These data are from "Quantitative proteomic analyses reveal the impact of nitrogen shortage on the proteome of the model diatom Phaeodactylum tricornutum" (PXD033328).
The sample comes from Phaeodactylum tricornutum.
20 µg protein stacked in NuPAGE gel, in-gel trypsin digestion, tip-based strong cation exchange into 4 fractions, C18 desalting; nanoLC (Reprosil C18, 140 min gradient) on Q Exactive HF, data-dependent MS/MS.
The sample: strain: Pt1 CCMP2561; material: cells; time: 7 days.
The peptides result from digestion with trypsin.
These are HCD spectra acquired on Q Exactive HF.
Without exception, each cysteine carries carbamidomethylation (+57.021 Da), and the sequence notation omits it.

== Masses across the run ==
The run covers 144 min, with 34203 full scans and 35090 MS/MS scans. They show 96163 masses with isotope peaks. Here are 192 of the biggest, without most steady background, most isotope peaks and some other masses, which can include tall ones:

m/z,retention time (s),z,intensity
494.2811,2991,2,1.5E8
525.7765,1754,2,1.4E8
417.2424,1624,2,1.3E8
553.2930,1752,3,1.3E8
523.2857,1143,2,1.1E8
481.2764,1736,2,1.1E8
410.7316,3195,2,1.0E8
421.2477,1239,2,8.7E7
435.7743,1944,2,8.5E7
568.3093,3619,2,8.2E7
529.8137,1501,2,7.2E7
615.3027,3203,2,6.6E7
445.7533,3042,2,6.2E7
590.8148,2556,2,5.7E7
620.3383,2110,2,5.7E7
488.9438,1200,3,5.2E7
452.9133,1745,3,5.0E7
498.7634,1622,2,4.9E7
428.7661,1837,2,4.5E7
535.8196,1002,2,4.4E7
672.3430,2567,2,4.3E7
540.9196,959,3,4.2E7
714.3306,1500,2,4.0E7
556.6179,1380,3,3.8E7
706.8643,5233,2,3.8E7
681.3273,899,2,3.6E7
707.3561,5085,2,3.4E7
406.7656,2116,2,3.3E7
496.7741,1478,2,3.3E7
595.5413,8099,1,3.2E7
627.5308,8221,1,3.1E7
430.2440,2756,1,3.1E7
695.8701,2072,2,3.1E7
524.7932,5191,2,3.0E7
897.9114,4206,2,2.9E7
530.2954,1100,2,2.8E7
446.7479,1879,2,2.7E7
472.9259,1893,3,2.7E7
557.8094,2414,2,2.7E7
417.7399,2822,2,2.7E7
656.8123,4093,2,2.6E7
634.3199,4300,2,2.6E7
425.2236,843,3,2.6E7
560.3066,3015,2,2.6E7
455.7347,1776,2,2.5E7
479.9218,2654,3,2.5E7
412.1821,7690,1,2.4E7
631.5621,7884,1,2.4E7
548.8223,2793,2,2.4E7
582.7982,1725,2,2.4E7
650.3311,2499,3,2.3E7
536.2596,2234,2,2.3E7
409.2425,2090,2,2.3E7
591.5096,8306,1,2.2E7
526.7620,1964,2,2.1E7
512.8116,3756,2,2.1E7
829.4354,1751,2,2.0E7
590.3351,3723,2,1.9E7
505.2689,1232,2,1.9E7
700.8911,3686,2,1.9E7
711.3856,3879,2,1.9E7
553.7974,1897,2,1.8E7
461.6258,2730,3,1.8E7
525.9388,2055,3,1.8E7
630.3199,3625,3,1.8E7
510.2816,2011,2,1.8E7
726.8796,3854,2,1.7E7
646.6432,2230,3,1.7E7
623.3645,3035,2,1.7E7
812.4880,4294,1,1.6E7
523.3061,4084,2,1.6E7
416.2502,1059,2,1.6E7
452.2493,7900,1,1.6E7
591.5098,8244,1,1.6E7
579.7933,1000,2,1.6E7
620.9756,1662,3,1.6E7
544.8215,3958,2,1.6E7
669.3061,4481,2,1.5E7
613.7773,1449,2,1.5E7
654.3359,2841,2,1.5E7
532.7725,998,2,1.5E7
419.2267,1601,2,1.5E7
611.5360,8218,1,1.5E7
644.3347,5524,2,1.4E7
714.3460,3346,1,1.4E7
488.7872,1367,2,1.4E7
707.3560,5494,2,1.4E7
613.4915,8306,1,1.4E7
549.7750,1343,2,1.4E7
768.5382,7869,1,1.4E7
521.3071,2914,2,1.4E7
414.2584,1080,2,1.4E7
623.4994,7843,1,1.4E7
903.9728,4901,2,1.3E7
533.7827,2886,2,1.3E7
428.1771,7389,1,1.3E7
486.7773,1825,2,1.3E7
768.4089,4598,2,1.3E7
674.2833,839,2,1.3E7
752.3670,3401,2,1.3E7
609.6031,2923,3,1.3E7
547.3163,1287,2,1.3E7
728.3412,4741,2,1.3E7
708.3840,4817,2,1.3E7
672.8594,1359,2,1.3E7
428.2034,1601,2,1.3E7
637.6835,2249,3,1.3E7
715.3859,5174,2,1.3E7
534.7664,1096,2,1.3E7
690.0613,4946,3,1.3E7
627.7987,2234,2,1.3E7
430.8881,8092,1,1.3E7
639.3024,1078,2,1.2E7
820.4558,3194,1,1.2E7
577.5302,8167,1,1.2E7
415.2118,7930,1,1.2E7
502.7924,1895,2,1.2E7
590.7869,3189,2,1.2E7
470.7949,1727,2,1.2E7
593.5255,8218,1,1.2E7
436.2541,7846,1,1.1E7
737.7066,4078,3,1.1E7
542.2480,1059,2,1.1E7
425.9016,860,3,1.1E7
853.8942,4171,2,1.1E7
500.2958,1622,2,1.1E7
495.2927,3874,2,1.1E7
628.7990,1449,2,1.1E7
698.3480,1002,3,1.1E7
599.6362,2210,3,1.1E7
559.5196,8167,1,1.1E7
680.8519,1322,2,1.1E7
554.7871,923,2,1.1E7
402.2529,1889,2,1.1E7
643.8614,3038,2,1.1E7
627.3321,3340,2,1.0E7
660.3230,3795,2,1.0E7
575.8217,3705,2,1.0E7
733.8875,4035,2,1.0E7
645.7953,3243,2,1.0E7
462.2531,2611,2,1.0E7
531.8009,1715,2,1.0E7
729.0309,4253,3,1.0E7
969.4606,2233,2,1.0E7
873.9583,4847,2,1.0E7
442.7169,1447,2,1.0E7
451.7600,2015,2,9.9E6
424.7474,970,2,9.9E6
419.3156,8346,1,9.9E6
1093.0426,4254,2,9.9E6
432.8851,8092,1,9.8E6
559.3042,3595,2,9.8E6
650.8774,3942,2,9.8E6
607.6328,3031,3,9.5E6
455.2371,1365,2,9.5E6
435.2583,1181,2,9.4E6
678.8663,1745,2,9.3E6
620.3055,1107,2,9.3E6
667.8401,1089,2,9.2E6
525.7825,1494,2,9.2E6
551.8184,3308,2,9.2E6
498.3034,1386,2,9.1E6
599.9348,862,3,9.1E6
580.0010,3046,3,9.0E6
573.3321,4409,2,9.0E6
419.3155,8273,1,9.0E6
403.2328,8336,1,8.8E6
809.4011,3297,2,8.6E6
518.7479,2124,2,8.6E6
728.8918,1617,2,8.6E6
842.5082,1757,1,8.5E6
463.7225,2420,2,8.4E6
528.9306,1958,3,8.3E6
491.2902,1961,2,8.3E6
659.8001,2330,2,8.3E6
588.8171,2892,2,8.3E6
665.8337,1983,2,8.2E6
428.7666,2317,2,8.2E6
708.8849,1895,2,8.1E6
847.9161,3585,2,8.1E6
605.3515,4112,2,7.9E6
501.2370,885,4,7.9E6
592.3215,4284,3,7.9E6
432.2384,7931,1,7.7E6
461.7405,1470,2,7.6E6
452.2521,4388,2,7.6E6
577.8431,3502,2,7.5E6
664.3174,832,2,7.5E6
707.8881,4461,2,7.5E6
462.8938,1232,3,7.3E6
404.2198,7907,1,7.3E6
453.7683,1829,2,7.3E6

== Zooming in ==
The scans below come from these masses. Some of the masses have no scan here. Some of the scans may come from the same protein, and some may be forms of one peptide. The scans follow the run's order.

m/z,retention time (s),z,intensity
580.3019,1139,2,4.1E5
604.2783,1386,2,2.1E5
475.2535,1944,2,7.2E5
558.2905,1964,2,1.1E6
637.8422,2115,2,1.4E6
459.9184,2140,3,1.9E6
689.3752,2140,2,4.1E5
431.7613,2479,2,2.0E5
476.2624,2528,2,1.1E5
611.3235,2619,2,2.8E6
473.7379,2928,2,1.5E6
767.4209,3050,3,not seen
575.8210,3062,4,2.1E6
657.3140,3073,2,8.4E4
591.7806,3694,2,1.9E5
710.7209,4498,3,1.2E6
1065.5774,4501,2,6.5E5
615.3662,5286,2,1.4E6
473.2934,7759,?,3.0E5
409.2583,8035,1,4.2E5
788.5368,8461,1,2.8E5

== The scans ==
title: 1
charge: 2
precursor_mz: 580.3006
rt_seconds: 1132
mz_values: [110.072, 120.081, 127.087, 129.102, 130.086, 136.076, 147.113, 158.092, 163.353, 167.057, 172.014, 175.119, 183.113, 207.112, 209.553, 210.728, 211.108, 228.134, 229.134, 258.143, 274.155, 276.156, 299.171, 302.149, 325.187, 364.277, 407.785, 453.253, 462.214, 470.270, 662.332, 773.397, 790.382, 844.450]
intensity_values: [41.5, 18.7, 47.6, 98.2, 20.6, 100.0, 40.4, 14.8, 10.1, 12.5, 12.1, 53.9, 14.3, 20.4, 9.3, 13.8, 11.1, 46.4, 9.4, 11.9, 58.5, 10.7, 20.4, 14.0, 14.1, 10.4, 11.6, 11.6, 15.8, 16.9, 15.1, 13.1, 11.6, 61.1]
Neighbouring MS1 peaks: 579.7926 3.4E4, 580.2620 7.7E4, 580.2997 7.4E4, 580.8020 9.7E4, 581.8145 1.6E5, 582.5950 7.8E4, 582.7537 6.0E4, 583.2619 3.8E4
Sequence: INAAQSLGEEK
Assignment confidence: 0.99
Source protein: Mitochondrial phosphate carrier protein (PTTT1_LOCUS47326, A0A8J9SF90)
Peak assignments: 129.102 [y1-18]; 130.086 [y1-17]; 147.113 [y1]; 211.108 [b2-17]; 228.134 [b2]; 258.143 [y2-18]; 276.156 [y2]; 299.171 [b3]; 462.214 [y4]; 662.332 [y6]; 790.382 [y7]

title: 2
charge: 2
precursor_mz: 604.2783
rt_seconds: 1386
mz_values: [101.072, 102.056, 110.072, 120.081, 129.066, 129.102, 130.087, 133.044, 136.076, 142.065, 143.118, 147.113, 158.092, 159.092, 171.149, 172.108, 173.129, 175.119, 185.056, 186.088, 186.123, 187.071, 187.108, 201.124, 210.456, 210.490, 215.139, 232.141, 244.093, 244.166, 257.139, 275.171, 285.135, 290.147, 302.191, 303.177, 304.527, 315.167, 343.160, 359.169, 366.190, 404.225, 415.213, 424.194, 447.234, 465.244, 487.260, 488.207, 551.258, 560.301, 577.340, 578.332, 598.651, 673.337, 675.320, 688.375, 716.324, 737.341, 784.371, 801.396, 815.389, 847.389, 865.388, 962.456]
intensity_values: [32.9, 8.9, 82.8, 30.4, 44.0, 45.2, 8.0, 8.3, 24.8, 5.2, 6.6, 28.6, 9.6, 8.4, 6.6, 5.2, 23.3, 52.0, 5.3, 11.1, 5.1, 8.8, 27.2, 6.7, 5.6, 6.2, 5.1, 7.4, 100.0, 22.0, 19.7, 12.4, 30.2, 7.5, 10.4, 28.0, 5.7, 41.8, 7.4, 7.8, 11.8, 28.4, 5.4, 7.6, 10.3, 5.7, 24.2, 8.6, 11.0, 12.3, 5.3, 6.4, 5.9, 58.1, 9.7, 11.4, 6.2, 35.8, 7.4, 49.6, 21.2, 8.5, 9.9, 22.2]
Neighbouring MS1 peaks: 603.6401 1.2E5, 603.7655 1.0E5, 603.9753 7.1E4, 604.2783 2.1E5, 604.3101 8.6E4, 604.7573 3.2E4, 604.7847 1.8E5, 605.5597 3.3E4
Sequence: AGDVQWM[+15.9949]TAGR
Assignment confidence: 0.99
Source protein: Pirin (PHATRDRAFT_42930, B7FQ23)
Peak assignments: 101.072 [a2]; 129.066 [b2]; 158.092 [y1-17]; 159.092 [imm(W)]; 175.119 [y1]; 232.141 [y2]; 244.093 [b3]; 303.177 [y3]; 315.167 [a4]; 343.160 [b4]; 404.225 [y4]; 424.194 [y7-18^2+]; 487.260 [y5-64]; 551.258 [y5]; 673.337 [y6-64]; 737.341 [y6]; 801.396 [y7-64]; 847.389 [y7-18]; 865.388 [y7]

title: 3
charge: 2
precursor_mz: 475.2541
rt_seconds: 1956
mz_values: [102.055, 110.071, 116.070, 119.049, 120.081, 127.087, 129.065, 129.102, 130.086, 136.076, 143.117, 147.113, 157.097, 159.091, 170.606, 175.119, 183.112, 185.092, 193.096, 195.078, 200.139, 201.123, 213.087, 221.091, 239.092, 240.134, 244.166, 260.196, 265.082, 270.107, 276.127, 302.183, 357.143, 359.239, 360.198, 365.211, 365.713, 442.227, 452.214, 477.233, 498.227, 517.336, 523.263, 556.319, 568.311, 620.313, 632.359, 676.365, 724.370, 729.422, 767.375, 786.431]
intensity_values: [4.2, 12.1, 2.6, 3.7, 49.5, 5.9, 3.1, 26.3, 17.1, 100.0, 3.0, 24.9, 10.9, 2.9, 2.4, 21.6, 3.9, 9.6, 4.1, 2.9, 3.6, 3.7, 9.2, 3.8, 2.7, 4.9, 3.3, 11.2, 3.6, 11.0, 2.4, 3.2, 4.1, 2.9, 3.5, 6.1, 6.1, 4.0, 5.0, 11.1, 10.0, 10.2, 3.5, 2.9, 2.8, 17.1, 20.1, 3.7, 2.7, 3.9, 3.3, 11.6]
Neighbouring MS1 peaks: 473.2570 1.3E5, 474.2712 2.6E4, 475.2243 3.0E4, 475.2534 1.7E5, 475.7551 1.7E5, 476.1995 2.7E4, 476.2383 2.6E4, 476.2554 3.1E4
Sequence: YGPDGSILK
Assignment confidence: 0.99
Source protein: Plant heme peroxidase family profile domain-containing protein (PHATRDRAFT_48286, B7G6L6)
Peak assignments: 129.102 [y1-18]; 130.086 [y1-17]; 136.076 [imm(Y)]; 147.113 [y1]; 183.112 [internal-SI-18]; 185.092 [internal-PD-28]; 193.096 [a2]; 201.123 [internal-SI]; 213.087 [internal-PD]; 221.091 [b2]; 260.196 [y2]; 270.107 [internal-GPD]; 365.211 [y7^2+]; 517.336 [y5]; 632.359 [y6]; 729.422 [y7]; 786.431 [y8]

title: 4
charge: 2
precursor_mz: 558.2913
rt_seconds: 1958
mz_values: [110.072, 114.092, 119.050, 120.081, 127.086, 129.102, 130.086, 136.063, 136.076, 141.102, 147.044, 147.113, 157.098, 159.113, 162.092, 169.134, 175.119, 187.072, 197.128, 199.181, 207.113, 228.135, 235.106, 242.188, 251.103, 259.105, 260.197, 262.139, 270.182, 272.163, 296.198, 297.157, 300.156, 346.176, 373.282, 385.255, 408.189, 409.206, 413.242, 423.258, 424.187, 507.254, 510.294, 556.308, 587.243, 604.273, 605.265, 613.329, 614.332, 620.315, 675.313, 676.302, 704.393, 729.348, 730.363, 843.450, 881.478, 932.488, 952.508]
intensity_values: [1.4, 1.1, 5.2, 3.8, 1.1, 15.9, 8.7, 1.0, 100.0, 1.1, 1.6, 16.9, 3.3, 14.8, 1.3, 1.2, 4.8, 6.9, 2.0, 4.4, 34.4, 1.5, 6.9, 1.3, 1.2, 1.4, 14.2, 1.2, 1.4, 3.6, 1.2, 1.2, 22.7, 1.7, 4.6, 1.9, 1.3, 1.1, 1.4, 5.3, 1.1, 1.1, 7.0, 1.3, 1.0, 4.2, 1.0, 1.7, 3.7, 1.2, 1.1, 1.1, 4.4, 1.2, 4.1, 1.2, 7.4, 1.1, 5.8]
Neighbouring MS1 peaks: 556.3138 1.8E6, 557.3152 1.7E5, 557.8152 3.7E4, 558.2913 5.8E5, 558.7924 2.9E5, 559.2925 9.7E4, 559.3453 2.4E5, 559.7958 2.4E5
Sequence: YAGSNLSYIK
Assignment confidence: 0.99
Source protein: Plant heme peroxidase family profile domain-containing protein (PHATRDRAFT_48286, B7G6L6)
Peak assignments: 129.102 [y1-18]; 130.086 [y1-17]; 136.076 [imm(Y)]; 147.113 [y1]; 207.113 [a2]; 228.135 [internal-NL]; 235.106 [b2]; 242.188 [y2-18]; 251.103 [internal-SY]; 259.105 [internal-GSN]; 260.197 [y2]; 423.258 [y3]; 510.294 [y4]; 675.313 [b7-18]; 676.302 [b7-17]; 881.478 [y8]; 952.508 [y9]

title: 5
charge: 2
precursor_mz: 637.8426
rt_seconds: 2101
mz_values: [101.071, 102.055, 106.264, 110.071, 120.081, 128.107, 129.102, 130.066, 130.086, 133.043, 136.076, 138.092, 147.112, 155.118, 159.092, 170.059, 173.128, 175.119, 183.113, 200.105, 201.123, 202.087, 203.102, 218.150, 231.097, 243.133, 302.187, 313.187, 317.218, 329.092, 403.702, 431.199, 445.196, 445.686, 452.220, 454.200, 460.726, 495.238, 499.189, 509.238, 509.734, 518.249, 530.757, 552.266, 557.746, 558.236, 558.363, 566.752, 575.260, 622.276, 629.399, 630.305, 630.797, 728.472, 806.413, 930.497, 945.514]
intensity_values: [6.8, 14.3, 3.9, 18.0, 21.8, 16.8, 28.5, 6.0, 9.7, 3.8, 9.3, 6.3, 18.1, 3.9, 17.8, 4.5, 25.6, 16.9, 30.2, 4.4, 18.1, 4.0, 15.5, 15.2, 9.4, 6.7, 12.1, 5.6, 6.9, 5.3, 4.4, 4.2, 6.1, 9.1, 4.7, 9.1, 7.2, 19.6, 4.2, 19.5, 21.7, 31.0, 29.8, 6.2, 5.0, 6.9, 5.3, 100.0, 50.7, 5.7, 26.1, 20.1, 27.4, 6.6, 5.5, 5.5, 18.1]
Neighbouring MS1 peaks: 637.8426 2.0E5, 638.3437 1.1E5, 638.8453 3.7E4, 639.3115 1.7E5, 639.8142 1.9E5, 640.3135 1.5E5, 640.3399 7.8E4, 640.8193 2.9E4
Sequence: VTEGCVAQIVAK
Assignment confidence: 0.99
Source protein: Cysteine synthase (CysK, B7S487)
Peak assignments: 101.071 [imm(Q)]; 102.055 [imm(E)]; 129.102 [y1-18]; 130.086 [y1-17]; 133.043 [imm(C(cam))]; 147.112 [y1]; 173.128 [a2]; 183.113 [b2-18]; 201.123 [b2]; 218.150 [y2]; 313.187 [internal-AQI]; 317.218 [y3]; 558.363 [y5]; 629.399 [y6]; 728.472 [y7]; 945.514 [y9]

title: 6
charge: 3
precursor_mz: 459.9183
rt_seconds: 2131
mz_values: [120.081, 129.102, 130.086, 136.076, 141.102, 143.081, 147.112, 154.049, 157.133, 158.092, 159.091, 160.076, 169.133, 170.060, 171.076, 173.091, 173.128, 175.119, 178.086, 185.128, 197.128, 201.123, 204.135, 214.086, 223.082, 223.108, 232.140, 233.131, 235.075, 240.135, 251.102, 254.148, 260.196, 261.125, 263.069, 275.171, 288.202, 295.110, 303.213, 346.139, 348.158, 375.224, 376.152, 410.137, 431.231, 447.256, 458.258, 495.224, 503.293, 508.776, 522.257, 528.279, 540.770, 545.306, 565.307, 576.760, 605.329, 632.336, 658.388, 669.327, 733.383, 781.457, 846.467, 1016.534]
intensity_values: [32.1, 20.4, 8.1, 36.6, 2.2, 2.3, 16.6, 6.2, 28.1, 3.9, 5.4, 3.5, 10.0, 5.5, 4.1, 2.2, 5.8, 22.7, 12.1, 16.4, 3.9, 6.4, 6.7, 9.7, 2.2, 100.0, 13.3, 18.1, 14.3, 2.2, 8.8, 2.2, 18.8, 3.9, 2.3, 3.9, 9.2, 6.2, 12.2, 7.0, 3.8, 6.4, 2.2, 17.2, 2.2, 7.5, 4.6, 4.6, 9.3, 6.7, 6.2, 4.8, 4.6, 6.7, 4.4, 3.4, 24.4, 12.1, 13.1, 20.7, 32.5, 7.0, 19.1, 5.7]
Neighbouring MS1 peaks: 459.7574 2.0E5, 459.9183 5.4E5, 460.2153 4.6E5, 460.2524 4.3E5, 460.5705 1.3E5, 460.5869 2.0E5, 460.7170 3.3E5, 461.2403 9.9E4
Sequence: IALSM[+15.9949]ITEAEKR
Assignment confidence: 0.99
Source protein: Cysteine synthase (CysK, B7S487)
Peak assignments: 157.133 [a2]; 158.092 [y1-17]; 175.119 [y1]; 185.128 [b2]; 303.213 [y2]; 348.158 [internal-LSM[+15.9949]]; 503.293 [y4]; 540.770 [y9^2+]; 632.336 [y5]; 733.383 [y6]; 846.467 [y7]; 1016.534 [y9-64]

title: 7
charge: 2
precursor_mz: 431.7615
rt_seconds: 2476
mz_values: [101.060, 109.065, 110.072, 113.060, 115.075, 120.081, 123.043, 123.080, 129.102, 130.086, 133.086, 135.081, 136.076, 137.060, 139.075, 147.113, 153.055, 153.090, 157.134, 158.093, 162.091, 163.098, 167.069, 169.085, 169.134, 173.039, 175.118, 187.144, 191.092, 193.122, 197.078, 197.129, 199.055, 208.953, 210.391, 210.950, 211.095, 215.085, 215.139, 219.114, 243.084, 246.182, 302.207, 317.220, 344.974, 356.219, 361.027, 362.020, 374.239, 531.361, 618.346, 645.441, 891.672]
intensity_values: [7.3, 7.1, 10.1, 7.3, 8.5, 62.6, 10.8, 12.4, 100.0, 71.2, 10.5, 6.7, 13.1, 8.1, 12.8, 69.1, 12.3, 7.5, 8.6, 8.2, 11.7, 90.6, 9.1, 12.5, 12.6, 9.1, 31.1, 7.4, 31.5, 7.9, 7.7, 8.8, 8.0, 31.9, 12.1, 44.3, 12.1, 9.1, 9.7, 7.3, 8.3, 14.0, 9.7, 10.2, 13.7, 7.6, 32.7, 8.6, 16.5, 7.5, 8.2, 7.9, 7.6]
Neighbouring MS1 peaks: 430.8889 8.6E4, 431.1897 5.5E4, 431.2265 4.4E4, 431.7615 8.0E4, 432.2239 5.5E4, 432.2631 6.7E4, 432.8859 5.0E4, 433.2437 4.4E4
Sequence: no confident match

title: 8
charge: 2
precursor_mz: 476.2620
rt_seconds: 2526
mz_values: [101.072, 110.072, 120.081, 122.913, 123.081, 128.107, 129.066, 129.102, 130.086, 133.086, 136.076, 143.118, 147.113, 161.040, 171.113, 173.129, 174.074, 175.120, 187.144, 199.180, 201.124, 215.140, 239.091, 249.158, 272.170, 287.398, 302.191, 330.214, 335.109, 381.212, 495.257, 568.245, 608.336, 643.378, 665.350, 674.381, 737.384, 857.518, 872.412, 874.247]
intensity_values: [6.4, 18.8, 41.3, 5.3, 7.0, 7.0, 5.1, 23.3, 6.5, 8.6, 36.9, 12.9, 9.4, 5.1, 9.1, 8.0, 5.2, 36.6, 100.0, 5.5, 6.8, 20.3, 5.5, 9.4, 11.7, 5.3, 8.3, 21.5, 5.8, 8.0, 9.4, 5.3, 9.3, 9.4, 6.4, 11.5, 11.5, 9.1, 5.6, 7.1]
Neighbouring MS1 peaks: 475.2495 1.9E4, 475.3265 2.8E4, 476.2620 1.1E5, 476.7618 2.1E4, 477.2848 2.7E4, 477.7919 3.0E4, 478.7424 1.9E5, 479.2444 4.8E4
Sequence: TLEINSFK
Assignment confidence: 0.99
Source protein: Uncharacterized protein (PTTT1_LOCUS28031, A0A8J9X7V2)
Peak assignments: 120.081 [imm(F)]; 129.102 [y1-18]; 130.086 [y1-17]; 147.113 [y1]; 187.144 [a2]; 215.140 [b2]; 381.212 [y3]; 495.257 [y4]; 608.336 [y5]; 737.384 [y6]

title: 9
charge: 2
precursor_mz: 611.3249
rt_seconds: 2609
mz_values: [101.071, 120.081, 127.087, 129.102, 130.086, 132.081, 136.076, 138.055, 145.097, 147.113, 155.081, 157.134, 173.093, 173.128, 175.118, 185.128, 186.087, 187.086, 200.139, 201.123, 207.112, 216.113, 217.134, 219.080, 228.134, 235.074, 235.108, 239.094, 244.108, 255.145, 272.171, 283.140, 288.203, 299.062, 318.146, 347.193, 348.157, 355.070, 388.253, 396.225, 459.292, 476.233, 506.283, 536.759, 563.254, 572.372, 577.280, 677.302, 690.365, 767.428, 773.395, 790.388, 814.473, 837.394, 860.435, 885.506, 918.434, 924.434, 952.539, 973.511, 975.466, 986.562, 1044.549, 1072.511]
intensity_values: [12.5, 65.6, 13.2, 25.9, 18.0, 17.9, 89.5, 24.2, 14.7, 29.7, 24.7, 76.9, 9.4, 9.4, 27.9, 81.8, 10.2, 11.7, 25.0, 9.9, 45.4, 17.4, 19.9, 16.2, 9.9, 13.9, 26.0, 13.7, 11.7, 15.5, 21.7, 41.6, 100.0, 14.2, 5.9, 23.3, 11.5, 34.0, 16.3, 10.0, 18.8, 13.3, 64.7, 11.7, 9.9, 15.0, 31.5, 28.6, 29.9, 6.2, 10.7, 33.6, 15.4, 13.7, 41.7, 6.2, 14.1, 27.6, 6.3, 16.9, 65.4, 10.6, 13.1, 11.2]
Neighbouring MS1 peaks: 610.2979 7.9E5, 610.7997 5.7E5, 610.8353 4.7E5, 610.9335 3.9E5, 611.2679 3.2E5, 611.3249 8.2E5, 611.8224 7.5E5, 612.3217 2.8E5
Against scan 6, the neutral mass is about 156.10 Da lighter. Shared peaks include that scan's b2. Shifted by that mass: scan 6's y2 to 147.113 (y1 here), y4 to 347.193 (y3 here), y5 to 476.233 (y4 here), y6 to 577.280 (y5 here), y7 to 690.365 (y6 here).
Sequence: IALSM[+15.9949]ITEAEK
Assignment confidence: 0.99
Source protein: Cysteine synthase (CysK, B7S487)
Peak assignments: 129.102 [y1-18]; 130.086 [y1-17]; 147.113 [y1]; 157.134 [a2]; 185.128 [b2]; 347.193 [y3]; 348.157 [internal-LSM[+15.9949]]; 476.233 [y4]; 577.280 [y5]; 690.365 [y6]; 837.394 [y7]; 860.435 [y8-64]; 924.434 [y8]; 973.511 [y9-64]; 1044.549 [y10-64]
Likely interfering peptide: FPGQLNCDLR, 2+, precursor 610.30. Ions: 175.118 [y1]; 288.203 [y2]; 677.302 [y5]; 790.388 [y6]; 975.466 [y8]; 1072.511 [y9]

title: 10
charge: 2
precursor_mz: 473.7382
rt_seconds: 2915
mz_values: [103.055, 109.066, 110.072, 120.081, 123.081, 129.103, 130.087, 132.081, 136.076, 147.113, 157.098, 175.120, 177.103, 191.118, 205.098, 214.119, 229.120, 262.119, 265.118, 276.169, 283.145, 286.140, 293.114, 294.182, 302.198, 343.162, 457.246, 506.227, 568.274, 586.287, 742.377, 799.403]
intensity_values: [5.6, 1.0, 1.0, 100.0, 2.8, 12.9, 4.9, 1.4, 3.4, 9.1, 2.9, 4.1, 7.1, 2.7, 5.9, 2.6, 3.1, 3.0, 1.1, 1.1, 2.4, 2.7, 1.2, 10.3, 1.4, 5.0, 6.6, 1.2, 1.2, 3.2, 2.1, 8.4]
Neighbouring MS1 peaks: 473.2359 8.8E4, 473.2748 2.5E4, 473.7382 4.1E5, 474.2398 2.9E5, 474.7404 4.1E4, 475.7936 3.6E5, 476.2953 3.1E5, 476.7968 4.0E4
Sequence: FGGVEYFK
Assignment confidence: 0.99
Source protein: Mitochondrial phosphate carrier protein (PTTT1_LOCUS47326, A0A8J9SF90)
Peak assignments: 120.081 [imm(F)]; 129.103 [y1-18]; 130.087 [y1-17]; 136.076 [imm(Y)]; 147.113 [y1]; 157.098 [internal-GV]; 177.103 [a2]; 205.098 [b2]; 214.119 [internal-GGV]; 229.120 [internal-VE]; 262.119 [b3]; 265.118 [internal-EY-28]; 276.169 [y2-18]; 286.140 [internal-GVE]; 293.114 [internal-EY]; 294.182 [y2]; 343.162 [internal-GGVE]; 457.246 [y3]; 568.274 [y4-18]; 586.287 [y4]; 742.377 [y6]; 799.403 [y7]

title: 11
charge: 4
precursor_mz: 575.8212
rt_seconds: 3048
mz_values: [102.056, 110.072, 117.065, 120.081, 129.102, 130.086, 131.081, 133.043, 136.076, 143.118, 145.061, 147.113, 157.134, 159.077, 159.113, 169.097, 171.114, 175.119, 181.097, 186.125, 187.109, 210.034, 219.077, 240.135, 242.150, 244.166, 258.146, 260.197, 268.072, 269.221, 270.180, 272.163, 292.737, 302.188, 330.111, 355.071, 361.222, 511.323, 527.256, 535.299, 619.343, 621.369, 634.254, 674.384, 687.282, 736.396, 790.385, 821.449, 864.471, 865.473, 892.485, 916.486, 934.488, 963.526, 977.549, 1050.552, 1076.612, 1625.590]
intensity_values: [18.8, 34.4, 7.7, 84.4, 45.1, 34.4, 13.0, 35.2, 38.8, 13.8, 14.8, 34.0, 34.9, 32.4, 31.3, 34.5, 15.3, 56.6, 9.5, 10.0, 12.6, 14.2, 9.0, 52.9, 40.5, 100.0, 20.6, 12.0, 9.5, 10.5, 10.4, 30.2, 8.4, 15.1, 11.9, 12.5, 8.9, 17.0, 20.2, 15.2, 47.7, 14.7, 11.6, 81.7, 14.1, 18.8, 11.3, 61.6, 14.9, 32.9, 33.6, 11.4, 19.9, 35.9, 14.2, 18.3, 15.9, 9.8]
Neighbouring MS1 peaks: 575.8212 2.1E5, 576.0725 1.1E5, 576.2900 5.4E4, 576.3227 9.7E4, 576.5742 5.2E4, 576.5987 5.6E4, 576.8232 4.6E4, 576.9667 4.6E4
Sequence: LQVVAVEPTESAVLSGGKPGPHK
Assignment confidence: 0.90
Source protein: Cysteine synthase (CysK, B7S487)
Peak assignments: 102.056 [imm(E)]; 110.072 [imm(H)]; 129.102 [y1-18]; 130.086 [y1-17]; 147.113 [y1]; 242.150 [b2]; 511.323 [b5]; 535.299 [y5]; 864.471 [y9]; 977.549 [y10]; 1076.612 [y11]

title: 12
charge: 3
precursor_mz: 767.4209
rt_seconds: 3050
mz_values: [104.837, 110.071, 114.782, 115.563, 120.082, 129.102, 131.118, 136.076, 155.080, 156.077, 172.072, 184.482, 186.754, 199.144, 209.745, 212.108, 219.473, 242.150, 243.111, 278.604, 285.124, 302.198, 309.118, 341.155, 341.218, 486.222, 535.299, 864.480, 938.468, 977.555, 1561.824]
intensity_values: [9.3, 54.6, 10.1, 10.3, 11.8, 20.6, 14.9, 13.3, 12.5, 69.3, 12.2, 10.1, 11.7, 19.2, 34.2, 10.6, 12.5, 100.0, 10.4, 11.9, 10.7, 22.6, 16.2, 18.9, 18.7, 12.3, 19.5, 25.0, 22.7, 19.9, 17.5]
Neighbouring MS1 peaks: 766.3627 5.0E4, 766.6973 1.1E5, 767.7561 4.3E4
The same neutral mass as scan 11, in a different charge state and at about the same time. The peaks in common include scan 11's b2, y5, y9 and y10.
Sequence: LQVVAVEPTESAVLSGGKPGPHK
Assignment confidence: 0.90
Source protein: Cysteine synthase (CysK, B7S487)
Peak assignments: 110.071 [imm(H)]; 129.102 [y1-18]; 242.150 [b2]; 341.218 [b3]; 486.222 [internal-PTESA]; 535.299 [y5]; 864.480 [y9]; 977.555 [y10]; 1561.824 [y16]

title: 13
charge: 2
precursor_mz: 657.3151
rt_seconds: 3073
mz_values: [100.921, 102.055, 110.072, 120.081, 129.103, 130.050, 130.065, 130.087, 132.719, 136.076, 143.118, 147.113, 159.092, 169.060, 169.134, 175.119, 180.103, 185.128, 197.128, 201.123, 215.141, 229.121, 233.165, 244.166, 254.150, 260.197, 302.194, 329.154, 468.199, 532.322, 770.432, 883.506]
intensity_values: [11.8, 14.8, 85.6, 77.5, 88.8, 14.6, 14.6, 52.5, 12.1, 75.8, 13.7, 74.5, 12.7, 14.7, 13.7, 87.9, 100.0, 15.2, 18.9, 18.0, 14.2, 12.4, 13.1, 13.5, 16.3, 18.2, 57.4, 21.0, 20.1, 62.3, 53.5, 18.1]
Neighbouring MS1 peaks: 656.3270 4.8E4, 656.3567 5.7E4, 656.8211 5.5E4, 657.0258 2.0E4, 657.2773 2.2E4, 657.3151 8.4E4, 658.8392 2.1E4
Sequence: no confident match

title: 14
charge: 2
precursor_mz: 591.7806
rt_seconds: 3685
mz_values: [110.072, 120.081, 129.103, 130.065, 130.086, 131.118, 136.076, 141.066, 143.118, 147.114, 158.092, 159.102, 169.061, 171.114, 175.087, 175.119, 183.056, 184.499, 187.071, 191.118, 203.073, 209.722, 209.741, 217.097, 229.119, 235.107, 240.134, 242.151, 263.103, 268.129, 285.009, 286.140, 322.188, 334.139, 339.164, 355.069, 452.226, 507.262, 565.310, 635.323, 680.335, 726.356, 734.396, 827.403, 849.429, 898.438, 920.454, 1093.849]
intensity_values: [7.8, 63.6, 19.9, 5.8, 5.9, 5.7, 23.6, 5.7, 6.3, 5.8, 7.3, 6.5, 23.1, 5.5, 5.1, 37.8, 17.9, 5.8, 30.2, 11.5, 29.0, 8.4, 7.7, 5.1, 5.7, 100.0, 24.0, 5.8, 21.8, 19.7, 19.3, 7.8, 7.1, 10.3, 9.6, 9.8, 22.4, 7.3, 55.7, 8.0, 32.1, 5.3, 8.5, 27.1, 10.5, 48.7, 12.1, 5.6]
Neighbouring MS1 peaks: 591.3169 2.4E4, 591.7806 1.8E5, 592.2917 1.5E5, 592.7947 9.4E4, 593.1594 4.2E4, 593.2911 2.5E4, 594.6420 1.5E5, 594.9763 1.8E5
Sequence: DFADVQNAFR
Assignment confidence: 0.99
Source protein: Plant heme peroxidase family profile domain-containing protein (PHATRDRAFT_48286, B7G6L6)
Peak assignments: 120.081 [imm(F)]; 158.092 [y1-17]; 175.119 [y1]; 235.107 [a2]; 263.103 [b2]; 322.188 [y2]; 334.139 [b3]; 452.226 [y8-17^2+]; 507.262 [y4]; 635.323 [y5]; 734.396 [y6]; 849.429 [y7]; 920.454 [y8]
Likely interfering peptide: EGVAFDIGGYR, 2+, precursor 592.29. Ions: 187.071 [b2]; 286.140 [b3]; 565.310 [y5]; 680.335 [y6]; 827.403 [y7]; 898.438 [y8]

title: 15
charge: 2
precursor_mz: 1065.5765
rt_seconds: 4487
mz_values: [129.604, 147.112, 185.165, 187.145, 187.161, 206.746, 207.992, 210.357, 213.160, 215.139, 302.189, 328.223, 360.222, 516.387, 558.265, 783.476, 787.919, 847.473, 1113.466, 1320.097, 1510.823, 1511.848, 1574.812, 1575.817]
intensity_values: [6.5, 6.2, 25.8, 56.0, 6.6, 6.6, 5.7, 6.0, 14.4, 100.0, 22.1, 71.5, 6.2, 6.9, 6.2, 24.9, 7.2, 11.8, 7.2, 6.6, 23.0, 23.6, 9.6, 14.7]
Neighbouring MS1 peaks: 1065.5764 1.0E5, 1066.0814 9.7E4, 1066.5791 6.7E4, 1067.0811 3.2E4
Sequence: TILVEPTSGNTGIGLAM[+15.9949]VAAAK
Assignment confidence: 0.90
Source protein: Cysteine synthase (CysK, B7S487)
Peak assignments: 147.112 [y1]; 185.165 [internal-LV-28]; 187.145 [a2]; 213.160 [internal-LV]; 215.139 [b2]; 328.223 [b3]; 360.222 [y4]; 783.476 [y9-64]; 787.919 [y17^2+]; 847.473 [y9]; 1510.823 [y17-64]; 1574.812 [y17]; 1575.817 [y17 13C]

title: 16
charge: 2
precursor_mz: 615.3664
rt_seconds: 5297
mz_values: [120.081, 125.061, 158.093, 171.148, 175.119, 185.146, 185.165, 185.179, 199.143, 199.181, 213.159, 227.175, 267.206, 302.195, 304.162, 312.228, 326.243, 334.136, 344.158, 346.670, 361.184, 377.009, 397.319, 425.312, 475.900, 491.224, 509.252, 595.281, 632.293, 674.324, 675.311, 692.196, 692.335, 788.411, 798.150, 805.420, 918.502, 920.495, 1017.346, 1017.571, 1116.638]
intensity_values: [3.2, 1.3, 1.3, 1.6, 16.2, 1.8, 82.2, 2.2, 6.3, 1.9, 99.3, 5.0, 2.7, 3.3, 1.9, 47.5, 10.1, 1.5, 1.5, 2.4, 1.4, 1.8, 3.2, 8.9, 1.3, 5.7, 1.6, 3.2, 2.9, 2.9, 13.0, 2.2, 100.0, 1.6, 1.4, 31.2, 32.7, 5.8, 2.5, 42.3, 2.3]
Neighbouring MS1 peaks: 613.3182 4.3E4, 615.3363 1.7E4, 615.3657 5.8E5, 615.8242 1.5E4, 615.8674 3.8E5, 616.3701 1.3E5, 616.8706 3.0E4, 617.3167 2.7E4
Sequence: IVVIIPSFGER
Assignment confidence: 0.99
Source protein: Cysteine synthase (CysK, B7S487)
Peak assignments: 120.081 [imm(F)]; 158.093 [y1-17]; 171.148 [internal-VV-28]; 175.119 [y1]; 185.165 [a2]; 199.143 [internal-VV]; 199.181 [internal-II-28]; 213.159 [b2]; 227.175 [internal-II]; 304.162 [y2]; 312.228 [b3]; 326.243 [internal-VII]; 344.158 [y3-17]; 346.670 [y6^2+]; 361.184 [y3]; 397.319 [a4]; 425.312 [b4]; 491.224 [y4-17]; 595.281 [y5]; 674.324 [y6-18]; 675.311 [y6-17]; 692.335 [y6]; 805.420 [y7]; 918.502 [y8]; 1017.571 [y9]; 1116.638 [y10]

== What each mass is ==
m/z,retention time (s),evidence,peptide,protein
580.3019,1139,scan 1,INAAQSLGEEK,Mitochondrial phosphate carrier protein (A0A8J9SF90)
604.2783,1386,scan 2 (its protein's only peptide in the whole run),AGDVQWM[+15.9949]TAGR,Pirin (B7FQ23) (rests on one peptide)
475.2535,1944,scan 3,YGPDGSILK,Plant heme peroxidase family profile domain-containing protein (B7G6L6)
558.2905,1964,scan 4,YAGSNLSYIK,Plant heme peroxidase family profile domain-containing protein (B7G6L6)
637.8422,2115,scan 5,VTEGCVAQIVAK,CysK
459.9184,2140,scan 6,IALSM[+15.9949]ITEAEKR,CysK
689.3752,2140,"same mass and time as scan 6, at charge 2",IALSM[+15.9949]ITEAEKR,CysK
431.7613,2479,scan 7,unknown,-
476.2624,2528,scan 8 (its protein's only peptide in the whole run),TLEINSFK,Uncharacterized protein (A0A8J9X7V2) (rests on one peptide)
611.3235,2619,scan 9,IALSM[+15.9949]ITEAEK,CysK
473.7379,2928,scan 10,FGGVEYFK,Mitochondrial phosphate carrier protein (A0A8J9SF90)
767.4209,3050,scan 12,LQVVAVEPTESAVLSGGKPGPHK,CysK
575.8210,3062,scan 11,LQVVAVEPTESAVLSGGKPGPHK,CysK
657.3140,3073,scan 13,unknown,-
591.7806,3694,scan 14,DFADVQNAFR,Plant heme peroxidase family profile domain-containing protein (B7G6L6)
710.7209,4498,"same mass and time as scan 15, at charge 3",TILVEPTSGNTGIGLAM[+15.9949]VAAAK,CysK
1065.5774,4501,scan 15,TILVEPTSGNTGIGLAM[+15.9949]VAAAK,CysK
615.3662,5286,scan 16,IVVIIPSFGER,CysK
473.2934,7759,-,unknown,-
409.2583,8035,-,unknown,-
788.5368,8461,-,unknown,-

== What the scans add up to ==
- Scans 1 and 10: 2 peptides of Mitochondrial phosphate carrier protein (PTTT1_LOCUS47326, A0A8J9SF90). These scans cover residues 40-58 of its 261 residues.
- Scans 3, 4 and 14: 3 peptides of Plant heme peroxidase family profile domain-containing protein (PHATRDRAFT_48286, B7G6L6). These scans cover residues 128-136, 221-230 and 378-387 of its 428 residues.
- Scans 5, 6, 9, 11, 12, 15 and 16: 6 peptides of Cysteine synthase (CysK, B7S487). These scans cover residues 34-45, 59-70, 78-99, 211-233 and 302-312 of its 336 residues.